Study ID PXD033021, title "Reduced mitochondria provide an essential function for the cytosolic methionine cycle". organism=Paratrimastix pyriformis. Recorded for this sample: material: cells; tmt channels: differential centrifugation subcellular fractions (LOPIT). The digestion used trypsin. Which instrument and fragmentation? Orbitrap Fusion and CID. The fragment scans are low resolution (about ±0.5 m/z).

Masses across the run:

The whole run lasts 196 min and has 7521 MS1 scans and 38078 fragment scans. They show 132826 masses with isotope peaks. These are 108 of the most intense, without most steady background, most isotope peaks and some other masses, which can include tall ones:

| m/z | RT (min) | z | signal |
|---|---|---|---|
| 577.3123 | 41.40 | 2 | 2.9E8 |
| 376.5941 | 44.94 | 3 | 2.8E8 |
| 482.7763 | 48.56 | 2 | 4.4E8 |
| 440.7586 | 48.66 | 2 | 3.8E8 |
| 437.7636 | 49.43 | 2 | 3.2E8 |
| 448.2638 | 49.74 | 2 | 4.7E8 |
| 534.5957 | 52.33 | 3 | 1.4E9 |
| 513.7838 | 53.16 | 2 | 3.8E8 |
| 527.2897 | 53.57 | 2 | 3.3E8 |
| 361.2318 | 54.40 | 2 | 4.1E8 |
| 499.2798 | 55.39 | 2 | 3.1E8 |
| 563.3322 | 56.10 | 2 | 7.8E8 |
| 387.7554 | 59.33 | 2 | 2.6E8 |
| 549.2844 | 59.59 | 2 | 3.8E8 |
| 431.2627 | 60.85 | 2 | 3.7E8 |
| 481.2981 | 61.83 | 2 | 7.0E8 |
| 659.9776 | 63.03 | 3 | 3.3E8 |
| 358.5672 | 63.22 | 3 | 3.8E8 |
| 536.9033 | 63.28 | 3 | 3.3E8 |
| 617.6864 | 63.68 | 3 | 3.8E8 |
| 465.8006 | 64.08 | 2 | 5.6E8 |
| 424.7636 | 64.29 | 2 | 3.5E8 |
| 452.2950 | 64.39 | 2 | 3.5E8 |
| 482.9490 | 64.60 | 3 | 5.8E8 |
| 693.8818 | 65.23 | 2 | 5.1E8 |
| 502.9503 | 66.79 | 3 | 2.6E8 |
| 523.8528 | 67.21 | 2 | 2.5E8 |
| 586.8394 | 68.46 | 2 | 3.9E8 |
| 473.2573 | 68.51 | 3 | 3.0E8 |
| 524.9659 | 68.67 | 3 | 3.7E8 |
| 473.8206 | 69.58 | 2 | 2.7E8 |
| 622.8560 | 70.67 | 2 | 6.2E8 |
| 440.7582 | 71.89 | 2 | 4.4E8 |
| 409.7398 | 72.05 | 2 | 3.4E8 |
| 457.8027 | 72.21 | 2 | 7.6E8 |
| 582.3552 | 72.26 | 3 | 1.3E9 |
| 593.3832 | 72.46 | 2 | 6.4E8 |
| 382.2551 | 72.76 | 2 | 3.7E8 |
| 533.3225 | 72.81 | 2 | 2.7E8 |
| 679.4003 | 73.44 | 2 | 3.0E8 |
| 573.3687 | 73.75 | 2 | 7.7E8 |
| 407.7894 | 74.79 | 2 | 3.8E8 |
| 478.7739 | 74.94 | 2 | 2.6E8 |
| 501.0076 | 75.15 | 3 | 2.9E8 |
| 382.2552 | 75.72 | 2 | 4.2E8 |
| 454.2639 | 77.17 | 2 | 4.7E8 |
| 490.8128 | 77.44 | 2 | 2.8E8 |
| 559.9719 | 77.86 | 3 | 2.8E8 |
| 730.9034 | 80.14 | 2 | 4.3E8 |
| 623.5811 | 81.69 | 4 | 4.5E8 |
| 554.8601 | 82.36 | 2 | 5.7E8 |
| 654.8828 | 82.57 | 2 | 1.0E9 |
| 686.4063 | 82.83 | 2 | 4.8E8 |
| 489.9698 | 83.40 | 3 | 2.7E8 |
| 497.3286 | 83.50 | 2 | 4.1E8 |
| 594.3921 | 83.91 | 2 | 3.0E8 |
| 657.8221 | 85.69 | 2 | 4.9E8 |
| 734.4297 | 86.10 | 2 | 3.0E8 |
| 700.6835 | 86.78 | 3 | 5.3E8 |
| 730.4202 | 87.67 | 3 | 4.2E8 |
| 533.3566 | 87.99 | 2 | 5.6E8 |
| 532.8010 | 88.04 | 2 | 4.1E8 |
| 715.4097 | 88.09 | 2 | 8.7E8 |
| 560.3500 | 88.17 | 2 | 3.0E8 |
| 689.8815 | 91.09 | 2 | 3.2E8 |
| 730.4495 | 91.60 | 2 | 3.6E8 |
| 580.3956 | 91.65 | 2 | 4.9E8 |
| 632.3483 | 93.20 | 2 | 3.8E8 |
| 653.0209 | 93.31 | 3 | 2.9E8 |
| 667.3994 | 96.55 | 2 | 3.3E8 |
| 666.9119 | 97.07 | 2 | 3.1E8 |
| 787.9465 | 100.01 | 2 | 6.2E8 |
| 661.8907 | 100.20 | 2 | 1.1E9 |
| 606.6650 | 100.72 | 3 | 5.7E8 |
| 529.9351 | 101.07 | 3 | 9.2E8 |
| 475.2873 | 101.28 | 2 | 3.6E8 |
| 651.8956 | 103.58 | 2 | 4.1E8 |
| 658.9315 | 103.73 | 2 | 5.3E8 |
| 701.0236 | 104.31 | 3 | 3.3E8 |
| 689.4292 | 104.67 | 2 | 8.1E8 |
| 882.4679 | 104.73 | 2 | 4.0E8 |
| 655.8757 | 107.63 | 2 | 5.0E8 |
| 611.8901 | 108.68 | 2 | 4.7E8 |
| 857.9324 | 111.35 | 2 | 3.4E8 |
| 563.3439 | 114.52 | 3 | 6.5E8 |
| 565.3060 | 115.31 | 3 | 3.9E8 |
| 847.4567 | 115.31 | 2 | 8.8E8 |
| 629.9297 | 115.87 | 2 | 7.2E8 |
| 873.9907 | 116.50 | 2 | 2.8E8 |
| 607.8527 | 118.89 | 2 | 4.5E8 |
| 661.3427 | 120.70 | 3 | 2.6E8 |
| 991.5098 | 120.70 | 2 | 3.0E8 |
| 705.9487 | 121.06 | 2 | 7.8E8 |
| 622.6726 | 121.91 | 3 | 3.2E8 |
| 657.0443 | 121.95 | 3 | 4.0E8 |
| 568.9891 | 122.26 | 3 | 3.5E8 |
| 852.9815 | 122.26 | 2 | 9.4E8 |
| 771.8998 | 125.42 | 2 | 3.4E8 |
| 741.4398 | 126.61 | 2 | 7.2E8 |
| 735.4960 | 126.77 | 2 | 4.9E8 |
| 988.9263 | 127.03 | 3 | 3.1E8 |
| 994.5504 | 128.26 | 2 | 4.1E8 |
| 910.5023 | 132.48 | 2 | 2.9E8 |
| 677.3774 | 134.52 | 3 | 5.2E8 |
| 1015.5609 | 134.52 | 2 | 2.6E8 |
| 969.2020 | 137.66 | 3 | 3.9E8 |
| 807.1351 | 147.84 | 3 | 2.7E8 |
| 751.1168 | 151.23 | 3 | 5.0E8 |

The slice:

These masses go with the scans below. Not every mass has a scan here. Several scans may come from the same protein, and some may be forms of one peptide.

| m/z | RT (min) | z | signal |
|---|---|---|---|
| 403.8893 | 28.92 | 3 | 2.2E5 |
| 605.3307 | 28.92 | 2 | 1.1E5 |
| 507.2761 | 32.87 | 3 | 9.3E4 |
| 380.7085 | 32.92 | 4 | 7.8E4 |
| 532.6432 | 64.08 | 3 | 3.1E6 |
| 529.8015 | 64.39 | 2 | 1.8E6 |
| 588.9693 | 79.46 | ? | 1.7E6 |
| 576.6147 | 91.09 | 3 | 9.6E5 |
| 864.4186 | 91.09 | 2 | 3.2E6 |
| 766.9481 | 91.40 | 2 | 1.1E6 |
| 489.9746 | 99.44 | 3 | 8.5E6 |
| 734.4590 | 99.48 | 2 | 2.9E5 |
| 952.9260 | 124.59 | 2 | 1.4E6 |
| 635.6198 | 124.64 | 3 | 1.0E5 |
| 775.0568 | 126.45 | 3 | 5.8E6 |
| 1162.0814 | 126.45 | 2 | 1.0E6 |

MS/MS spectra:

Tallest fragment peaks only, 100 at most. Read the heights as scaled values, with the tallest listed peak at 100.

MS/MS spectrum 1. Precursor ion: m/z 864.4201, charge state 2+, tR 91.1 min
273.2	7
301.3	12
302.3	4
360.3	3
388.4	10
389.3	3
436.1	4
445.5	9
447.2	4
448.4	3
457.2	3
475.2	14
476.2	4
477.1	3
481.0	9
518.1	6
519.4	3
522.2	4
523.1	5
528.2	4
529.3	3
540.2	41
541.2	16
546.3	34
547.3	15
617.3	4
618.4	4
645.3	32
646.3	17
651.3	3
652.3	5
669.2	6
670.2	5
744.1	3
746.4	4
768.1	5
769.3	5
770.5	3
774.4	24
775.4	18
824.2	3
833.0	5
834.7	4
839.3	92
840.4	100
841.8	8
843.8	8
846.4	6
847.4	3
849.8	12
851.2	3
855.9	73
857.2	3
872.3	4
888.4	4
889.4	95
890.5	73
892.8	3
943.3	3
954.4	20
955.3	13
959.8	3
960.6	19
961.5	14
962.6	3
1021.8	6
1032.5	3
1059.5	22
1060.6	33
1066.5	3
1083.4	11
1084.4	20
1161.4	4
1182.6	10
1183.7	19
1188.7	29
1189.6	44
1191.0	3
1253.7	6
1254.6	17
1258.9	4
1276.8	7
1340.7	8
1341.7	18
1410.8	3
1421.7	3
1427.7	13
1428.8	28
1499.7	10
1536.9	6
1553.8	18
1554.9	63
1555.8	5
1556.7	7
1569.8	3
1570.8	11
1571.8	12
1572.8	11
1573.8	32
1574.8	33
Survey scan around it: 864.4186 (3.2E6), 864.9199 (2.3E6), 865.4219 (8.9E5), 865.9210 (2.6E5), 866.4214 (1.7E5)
Match: [TMT6plex]-ASSAVEDAVESYDR
ID confidence: near certain
Other possibilities: none in contention
What each peak is: y4 = 540.2, y5 +E = 669.2, y7 +AV = 839.3, y8 +D = 954.4, y9 +E = 1083.4, y10 +V = 1182.6, y11 +A = 1253.7, y12 +S = 1340.7, y13 +S = 1427.7, b1 +[TMT6plex]-A = 301.3, b2 +S = 388.4, b3 +S = 475.2, b4 +A = 546.3, b5 +V = 645.3, b6 +E = 774.4, b7 +D = 889.4, b8 +A = 960.6, b9 +V = 1059.5, b10 +E = 1188.7, b13 +SYD = 1553.8, y3-NH3 = 436.1, y4-H2O = 522.2, y4-NH3 = 523.1, y5-H2O = 651.3, y5-NH3 = 652.3, y9-NH3 = 1066.5, b3-H2O = 457.2, b4-H2O = 528.2, a2 = 360.3, a3 = 447.2, a5 = 617.3, a6 = 746.4, b2 13C = 389.3, b3 13C = 476.2, y4 13C = 541.2, b4 13C = 547.3, b5 13C = 646.3, y8 13C = 955.3, b8 13C = 961.5

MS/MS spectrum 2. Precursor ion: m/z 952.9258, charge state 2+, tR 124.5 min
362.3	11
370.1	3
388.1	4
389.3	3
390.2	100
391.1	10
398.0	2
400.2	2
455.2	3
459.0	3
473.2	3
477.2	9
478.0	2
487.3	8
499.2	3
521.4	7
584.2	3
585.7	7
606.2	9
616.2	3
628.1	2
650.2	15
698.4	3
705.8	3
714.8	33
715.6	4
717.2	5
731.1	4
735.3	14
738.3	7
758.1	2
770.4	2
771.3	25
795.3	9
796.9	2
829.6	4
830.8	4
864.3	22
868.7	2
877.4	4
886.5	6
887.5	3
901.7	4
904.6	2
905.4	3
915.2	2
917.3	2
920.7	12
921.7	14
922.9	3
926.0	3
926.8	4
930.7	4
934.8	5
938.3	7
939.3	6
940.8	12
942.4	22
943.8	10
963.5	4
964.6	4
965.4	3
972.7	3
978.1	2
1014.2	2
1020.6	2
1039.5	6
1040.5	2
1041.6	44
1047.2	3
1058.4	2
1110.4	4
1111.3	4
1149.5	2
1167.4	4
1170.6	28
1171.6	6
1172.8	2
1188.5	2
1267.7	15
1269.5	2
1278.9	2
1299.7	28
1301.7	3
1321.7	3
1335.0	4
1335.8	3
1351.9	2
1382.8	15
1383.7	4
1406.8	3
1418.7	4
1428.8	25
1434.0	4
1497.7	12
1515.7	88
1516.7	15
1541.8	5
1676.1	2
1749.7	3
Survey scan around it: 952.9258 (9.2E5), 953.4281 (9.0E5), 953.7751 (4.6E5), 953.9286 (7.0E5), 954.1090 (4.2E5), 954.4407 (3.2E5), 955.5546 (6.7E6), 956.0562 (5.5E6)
Match: [TMT6plex]-C[Carbamidomethyl]PPPGGFVEEELDDD
ID confidence: near certain
Other possibilities: none in contention
What each peak is: y4 = 477.2, y5 +E = 606.2, y6 +E = 735.3, y7 +E = 864.3, y8 +V = 963.5, y9 +F = 1110.4, y10 +G = 1167.4, y13 +PPG = 1418.7, y14 +P = 1515.7, b1 +[TMT6plex]-C[Carbamidomethyl] = 390.2, b2 +P = 487.3, b3 +P = 584.2, b5 +PG = 738.3, b6 +G = 795.3, b7 +F = 942.4, b8 +V = 1041.6, b9 +E = 1170.6, b10 +E = 1299.7, b11 +E = 1428.8, b12 +L = 1541.8, y6-H2O = 717.2, y10-H2O = 1149.5, y14-H2O = 1497.7, a1 = 362.3, precursor-H2O++ = 943.8, b1 13C = 391.1, y4 13C = 478.0, y9 13C = 1111.3, b9 13C = 1171.6, y14 13C = 1516.7

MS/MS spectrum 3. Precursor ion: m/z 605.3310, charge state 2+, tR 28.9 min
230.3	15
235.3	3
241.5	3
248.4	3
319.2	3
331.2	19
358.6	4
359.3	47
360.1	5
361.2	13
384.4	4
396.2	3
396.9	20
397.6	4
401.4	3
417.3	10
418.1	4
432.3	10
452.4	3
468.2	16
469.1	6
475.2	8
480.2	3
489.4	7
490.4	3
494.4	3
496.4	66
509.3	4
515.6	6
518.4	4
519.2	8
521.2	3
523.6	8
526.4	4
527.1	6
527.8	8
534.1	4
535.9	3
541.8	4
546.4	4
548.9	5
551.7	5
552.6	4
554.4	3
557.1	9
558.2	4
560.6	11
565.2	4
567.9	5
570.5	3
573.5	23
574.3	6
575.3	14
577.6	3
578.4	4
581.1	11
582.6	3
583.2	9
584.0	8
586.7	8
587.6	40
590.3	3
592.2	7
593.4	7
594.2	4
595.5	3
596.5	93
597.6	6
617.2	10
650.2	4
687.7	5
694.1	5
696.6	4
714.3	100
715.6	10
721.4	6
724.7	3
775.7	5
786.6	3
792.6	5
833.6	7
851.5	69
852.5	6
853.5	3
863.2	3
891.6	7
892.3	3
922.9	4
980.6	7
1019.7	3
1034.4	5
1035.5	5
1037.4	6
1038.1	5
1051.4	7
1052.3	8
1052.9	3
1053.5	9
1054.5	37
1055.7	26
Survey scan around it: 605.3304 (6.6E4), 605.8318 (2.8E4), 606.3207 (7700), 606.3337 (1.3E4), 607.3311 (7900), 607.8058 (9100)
Match: [TMT6plex]-EHPGAAVGSR
ID confidence: near certain
Other possibilities: none in contention
What each peak is: y3 +GSR = 319.2, y5 +AV = 489.4, y7 +GA = 617.2, y8 +P = 714.3, y9 +H = 851.5, b1 +[TMT6plex]-E = 359.3, b2 +H = 496.4, b3 +P = 593.4, b4 +G = 650.2, b5 +A = 721.4, b5++ = 361.2, b6 +A = 792.6, b6++ = 396.9, b7 +V = 891.6, b9 +GS = 1035.5, y9-H2O++ = 417.3, b3-H2O = 575.3, a1 = 331.2, a2 = 468.2, precursor-H2O++ = 596.5, b1 13C = 360.1, y5 13C = 490.4, y9 13C = 852.5

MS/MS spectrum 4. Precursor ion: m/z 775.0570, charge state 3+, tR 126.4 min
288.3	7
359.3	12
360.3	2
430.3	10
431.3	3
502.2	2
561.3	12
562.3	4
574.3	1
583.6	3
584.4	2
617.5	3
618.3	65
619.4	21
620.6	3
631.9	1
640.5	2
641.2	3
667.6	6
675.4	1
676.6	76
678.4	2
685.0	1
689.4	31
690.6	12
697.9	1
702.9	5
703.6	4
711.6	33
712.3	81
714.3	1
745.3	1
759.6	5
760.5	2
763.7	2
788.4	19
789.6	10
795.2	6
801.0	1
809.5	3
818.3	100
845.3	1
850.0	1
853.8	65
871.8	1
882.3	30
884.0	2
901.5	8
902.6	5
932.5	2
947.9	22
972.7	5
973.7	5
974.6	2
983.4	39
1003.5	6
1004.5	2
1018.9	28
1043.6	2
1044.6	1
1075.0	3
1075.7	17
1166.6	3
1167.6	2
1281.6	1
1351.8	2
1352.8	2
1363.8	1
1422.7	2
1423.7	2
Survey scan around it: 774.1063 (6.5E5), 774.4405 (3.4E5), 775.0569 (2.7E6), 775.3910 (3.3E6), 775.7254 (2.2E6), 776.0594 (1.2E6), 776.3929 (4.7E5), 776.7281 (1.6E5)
Match: [TMT6plex]-NTENEDAYNAALVAGMAAIR
ID confidence: near certain
Other possibilities: none in contention
What each peak is: y2 +IR = 288.3, y3 +A = 359.3, y4 +A = 430.3, y5 +M = 561.3, y6 +G = 618.3, y7 +A = 689.4, y8 +V = 788.4, y9 +L = 901.5, y10 +A = 972.7, y11 +A = 1043.6, b7 = 1003.5, b8 +Y = 1166.6, b10++ +NA = 676.6, b11 +A = 1422.7, b11++ = 712.3, b14++ +LVA = 853.8, b15++ +G = 882.3, b16++ +M = 947.9, b17++ +A = 983.4, b18++ +A = 1018.9, b19++ +I = 1075.0, b11-H2O++ = 702.9, b13++ or y16++ = 818.3, y3 13C = 360.3, y4 13C = 431.3, y5 13C = 562.3, y6 13C = 619.4, y9 13C = 902.6, b7 13C = 1004.5, y11 13C = 1044.6, b8 13C = 1167.6, b11 13C = 1423.7

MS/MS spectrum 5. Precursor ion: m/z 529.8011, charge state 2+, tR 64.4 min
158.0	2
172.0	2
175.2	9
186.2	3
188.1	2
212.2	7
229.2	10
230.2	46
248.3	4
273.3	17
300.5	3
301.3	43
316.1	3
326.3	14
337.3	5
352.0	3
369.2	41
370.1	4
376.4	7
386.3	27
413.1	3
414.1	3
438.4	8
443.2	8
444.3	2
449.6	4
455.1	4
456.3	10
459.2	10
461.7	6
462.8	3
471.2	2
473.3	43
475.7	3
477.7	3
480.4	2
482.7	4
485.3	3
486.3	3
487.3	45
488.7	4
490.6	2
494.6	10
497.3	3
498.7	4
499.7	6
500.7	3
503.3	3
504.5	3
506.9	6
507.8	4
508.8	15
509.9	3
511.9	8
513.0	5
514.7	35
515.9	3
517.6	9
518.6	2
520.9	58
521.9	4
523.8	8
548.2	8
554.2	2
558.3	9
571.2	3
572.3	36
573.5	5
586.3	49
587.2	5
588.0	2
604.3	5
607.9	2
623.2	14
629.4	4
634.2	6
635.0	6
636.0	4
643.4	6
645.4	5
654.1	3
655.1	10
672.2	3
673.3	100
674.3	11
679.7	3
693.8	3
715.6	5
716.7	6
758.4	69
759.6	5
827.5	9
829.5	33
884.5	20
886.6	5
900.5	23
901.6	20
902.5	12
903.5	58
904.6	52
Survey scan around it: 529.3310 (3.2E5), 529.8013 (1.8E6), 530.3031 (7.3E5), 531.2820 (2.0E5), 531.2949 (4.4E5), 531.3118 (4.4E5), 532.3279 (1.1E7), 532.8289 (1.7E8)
Match: [TMT6plex]-AWVSPGGR
ID confidence: near certain
Other possibilities: none in contention
What each peak is: y1 +R = 175.2, y4 +PGG = 386.3, y5 +S = 473.3, y6 +V = 572.3, y7 +W = 758.4, b1 +[TMT6plex]-A = 301.3, b2 +W = 487.3, b3 +V = 586.3, b4 +S = 673.3, b6 +PG = 827.5, b7 +G = 884.5, y1-NH3 = 158.0, y5-NH3 = 456.3, a1 = 273.3, a2 = 459.2, a3 = 558.3, precursor-H2O++ = 520.9, b3 13C = 587.2, b4 13C = 674.3

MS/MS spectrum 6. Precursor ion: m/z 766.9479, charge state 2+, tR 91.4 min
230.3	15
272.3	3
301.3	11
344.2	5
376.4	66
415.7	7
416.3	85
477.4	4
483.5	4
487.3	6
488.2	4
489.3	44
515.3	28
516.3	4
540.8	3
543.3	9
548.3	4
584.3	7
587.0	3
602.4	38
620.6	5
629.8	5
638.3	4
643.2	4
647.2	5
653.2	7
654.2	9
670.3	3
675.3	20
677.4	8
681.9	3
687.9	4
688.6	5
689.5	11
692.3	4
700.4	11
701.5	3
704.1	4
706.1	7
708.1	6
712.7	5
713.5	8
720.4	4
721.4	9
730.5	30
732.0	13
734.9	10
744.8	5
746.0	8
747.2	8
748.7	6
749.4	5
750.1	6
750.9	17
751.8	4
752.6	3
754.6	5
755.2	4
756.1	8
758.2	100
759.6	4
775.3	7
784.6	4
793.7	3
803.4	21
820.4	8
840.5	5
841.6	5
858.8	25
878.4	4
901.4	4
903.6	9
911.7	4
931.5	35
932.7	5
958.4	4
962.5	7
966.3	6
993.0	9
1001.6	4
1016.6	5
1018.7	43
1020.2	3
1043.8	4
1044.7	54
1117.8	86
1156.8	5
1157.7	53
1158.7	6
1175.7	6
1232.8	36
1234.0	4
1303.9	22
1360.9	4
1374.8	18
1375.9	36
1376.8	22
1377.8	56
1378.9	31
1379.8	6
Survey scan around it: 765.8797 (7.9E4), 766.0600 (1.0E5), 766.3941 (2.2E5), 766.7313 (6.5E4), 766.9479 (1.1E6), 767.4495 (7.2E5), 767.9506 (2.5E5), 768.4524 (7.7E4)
Match: [TMT6plex]-ADVC[Carbamidomethyl]QQLLK[TMT6plex]
ID confidence: near certain
Other possibilities: none in contention
What each peak is: y1 +K[TMT6plex] = 376.4, y2 +L = 489.3, y3 +L = 602.4, y4 +Q = 730.5, y5 +Q = 858.8, y6 +C[Carbamidomethyl] = 1018.7, y7 +V = 1117.8, y8 +D = 1232.8, b1 +[TMT6plex]-A = 301.3, b2 +D = 416.3, b3 +V = 515.3, b4 +C[Carbamidomethyl] = 675.3, b5 +Q = 803.4, b6 +Q = 931.5, b7 +L = 1044.7, b8 +L = 1157.7, y4-NH3 = 713.5, y6-NH3 = 1001.6, a3 = 487.3, a6 = 903.6, precursor-H2O++ = 758.2, b3 13C = 516.3, b6 13C = 932.7, b8 13C = 1158.7

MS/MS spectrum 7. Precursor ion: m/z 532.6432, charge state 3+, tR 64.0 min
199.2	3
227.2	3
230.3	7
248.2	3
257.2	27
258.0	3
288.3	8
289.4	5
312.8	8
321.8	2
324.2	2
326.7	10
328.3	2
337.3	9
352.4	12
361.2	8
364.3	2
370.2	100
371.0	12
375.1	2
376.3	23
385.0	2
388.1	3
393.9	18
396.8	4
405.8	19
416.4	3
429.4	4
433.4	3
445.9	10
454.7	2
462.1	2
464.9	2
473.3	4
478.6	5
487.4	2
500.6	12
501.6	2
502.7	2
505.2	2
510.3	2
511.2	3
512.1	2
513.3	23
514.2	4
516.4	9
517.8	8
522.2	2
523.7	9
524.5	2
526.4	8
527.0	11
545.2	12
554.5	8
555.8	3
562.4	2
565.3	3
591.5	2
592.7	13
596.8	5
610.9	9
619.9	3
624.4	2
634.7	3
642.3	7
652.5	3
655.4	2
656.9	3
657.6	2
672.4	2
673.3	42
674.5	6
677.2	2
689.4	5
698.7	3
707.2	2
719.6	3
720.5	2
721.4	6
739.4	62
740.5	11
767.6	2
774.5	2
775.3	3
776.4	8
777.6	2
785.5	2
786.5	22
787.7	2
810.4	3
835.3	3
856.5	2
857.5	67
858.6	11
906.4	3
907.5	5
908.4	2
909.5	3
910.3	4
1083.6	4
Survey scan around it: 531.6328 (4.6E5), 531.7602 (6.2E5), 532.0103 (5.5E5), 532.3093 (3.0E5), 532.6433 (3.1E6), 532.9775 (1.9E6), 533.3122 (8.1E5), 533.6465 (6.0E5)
Match: [TMT6plex]-SVEQLAPEHK[TMT6plex]
ID confidence: near certain
Other possibilities: none in contention
What each peak is: y1 +K[TMT6plex] = 376.3, y2 +H = 513.3, y2++ = 257.2, y3 +E = 642.3, y4 +P = 739.4, y4++ = 370.2, y5 +A = 810.4, y5++ = 405.8, y7++ +QL = 526.4, b2 +[TMT6plex]-SV = 416.4, b3 +E = 545.2, b4 +Q = 673.3, b4++ = 337.3, b5 +L = 786.5, b5++ = 393.9, b6 +A = 857.5, b8 +PE = 1083.6, b9++ +H = 610.9, y4-H2O = 721.4, y2 13C = 514.2, b4 13C = 674.5, y4 13C = 740.5, b5 13C = 787.7, b6 13C = 858.6

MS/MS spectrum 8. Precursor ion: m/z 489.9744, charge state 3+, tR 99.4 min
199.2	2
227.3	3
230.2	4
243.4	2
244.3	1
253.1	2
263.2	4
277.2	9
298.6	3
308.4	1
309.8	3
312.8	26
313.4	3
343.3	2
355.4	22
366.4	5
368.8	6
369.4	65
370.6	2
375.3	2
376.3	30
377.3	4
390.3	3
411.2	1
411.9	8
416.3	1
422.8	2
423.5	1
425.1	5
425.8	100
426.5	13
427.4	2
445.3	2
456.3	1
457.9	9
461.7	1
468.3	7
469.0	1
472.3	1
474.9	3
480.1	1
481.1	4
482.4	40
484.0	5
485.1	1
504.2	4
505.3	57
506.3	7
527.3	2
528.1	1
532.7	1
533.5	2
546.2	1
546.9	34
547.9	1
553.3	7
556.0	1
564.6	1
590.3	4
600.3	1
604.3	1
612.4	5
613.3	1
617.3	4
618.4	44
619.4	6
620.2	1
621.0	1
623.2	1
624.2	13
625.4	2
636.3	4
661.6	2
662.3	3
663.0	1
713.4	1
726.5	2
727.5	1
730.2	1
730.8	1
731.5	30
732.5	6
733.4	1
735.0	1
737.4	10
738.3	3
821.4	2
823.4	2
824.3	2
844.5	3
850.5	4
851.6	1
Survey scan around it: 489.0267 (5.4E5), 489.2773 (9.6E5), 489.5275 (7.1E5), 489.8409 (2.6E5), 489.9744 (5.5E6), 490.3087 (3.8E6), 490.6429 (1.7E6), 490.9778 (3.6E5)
Match: [TMT6plex]-WHAILLEK[TMT6plex]
ID confidence: near certain
Other possibilities: none in contention
What each peak is: y1 +K[TMT6plex] = 376.3, y2 +E = 505.3, y3 +L = 618.4, y4 +L = 731.5, y4++ = 366.4, y5 +I = 844.5, y5++ = 422.8, b2 +[TMT6plex]-WH = 553.3, b2++ = 277.2, b3 +A = 624.2, b3++ = 312.8, b4 +I = 737.4, b4++ = 369.4, b5 +L = 850.5, b5++ = 425.8, b6++ +L = 482.4, b7++ +E = 546.9, y1 13C = 377.3, y2 13C = 506.3, y3 13C = 619.4, b3 13C = 625.4, y4 13C = 732.5, b4 13C = 738.3, b5 13C = 851.6

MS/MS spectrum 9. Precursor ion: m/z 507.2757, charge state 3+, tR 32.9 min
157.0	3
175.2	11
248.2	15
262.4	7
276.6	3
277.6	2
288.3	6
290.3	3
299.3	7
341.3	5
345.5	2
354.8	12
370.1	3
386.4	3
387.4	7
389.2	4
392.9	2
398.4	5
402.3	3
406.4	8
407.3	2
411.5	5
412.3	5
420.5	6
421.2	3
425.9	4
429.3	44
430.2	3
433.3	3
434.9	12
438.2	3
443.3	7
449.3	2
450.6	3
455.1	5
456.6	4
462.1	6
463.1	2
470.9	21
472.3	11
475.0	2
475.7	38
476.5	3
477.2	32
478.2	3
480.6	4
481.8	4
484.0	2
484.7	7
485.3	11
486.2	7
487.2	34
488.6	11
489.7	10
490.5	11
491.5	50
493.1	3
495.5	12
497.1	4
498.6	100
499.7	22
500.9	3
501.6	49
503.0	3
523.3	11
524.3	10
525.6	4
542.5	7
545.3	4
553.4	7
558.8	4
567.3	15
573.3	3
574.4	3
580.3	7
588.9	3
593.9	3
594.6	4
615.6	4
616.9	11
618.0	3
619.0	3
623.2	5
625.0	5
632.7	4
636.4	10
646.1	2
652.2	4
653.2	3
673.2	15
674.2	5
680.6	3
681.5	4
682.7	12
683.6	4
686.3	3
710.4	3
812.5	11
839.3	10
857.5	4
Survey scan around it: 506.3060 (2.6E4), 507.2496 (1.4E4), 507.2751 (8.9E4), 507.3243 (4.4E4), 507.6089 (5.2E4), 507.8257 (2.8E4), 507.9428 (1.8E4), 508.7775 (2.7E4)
Match: [TMT6plex]-VGHGQC[Carbamidomethyl]QHVLR
ID confidence: near certain
Other possibilities: none in contention
What each peak is: y1 +R = 175.2, y2 +L = 288.3, y6 = 812.5, y7++ +Q = 470.9, b2 +[TMT6plex]-VG = 386.4, b3 +H = 523.3, b4 +G = 580.3, b5++ +Q = 354.8, b6++ +C[Carbamidomethyl] = 434.9, b7++ +Q = 498.6, b8++ +H = 567.3, b9++ +V = 616.9, a3 = 495.5, precursor-H2O+++ = 501.6

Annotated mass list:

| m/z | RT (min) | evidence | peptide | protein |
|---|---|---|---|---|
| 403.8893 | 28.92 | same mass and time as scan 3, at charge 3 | [TMT6plex]-EHPGAAVGSR | Uncharacterized protein (A0ABQ8UAZ2) |
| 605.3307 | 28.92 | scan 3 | [TMT6plex]-EHPGAAVGSR | Uncharacterized protein (A0ABQ8UAZ2) |
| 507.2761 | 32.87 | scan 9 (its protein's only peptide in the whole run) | [TMT6plex]-VGHGQC[Carbamidomethyl]QHVLR | Transcriptional activator SPT8 (A0ABQ8UAD5) (rests on one peptide) |
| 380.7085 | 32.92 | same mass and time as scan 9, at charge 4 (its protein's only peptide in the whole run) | [TMT6plex]-VGHGQC[Carbamidomethyl]QHVLR | Transcriptional activator SPT8 (A0ABQ8UAD5) (rests on one peptide) |
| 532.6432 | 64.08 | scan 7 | [TMT6plex]-SVEQLAPEHK[TMT6plex] | Uncharacterized protein (A0ABQ8UAZ2) |
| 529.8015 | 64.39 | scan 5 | [TMT6plex]-AWVSPGGR | Uncharacterized protein (A0ABQ8UAZ2) |
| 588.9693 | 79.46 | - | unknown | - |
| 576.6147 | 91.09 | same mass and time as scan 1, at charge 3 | [TMT6plex]-ASSAVEDAVESYDR | Uncharacterized protein (A0ABQ8UAZ2) |
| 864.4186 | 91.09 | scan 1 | [TMT6plex]-ASSAVEDAVESYDR | Uncharacterized protein (A0ABQ8UAZ2) |
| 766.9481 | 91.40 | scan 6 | [TMT6plex]-ADVC[Carbamidomethyl]QQLLK[TMT6plex] | Actin-related protein 2/3 complex subunit 5 (A0ABQ8UDB2) |
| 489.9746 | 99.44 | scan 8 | [TMT6plex]-WHAILLEK[TMT6plex] | Actin-related protein 2/3 complex subunit 5 (A0ABQ8UDB2) |
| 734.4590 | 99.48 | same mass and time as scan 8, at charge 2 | [TMT6plex]-WHAILLEK[TMT6plex] | Actin-related protein 2/3 complex subunit 5 (A0ABQ8UDB2) |
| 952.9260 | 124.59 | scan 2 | [TMT6plex]-C[Carbamidomethyl]PPPGGFVEEELDDD | Actin-related protein 2/3 complex subunit 5 (A0ABQ8UDB2) |
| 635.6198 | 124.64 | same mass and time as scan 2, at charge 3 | [TMT6plex]-C[Carbamidomethyl]PPPGGFVEEELDDD | Actin-related protein 2/3 complex subunit 5 (A0ABQ8UDB2) |
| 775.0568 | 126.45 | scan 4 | [TMT6plex]-NTENEDAYNAALVAGMAAIR | Actin-related protein 2/3 complex subunit 5 (A0ABQ8UDB2) |
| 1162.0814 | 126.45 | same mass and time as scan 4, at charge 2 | [TMT6plex]-NTENEDAYNAALVAGMAAIR | Actin-related protein 2/3 complex subunit 5 (A0ABQ8UDB2) |

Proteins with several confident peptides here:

- Scans 1, 3, 5 and 7: 4 peptides of Uncharacterized protein (PAPYR_9435, A0ABQ8UAZ2). These scans cover residues 170-179, 423-444 and 451-460 of its 483 residues.
- Scans 2, 4, 6 and 8: 4 peptides of Actin-related protein 2/3 complex subunit 5 (PAPYR_9074, A0ABQ8UDB2). These scans cover residues 38-57, 101-117 and 131-145 of its 145 residues.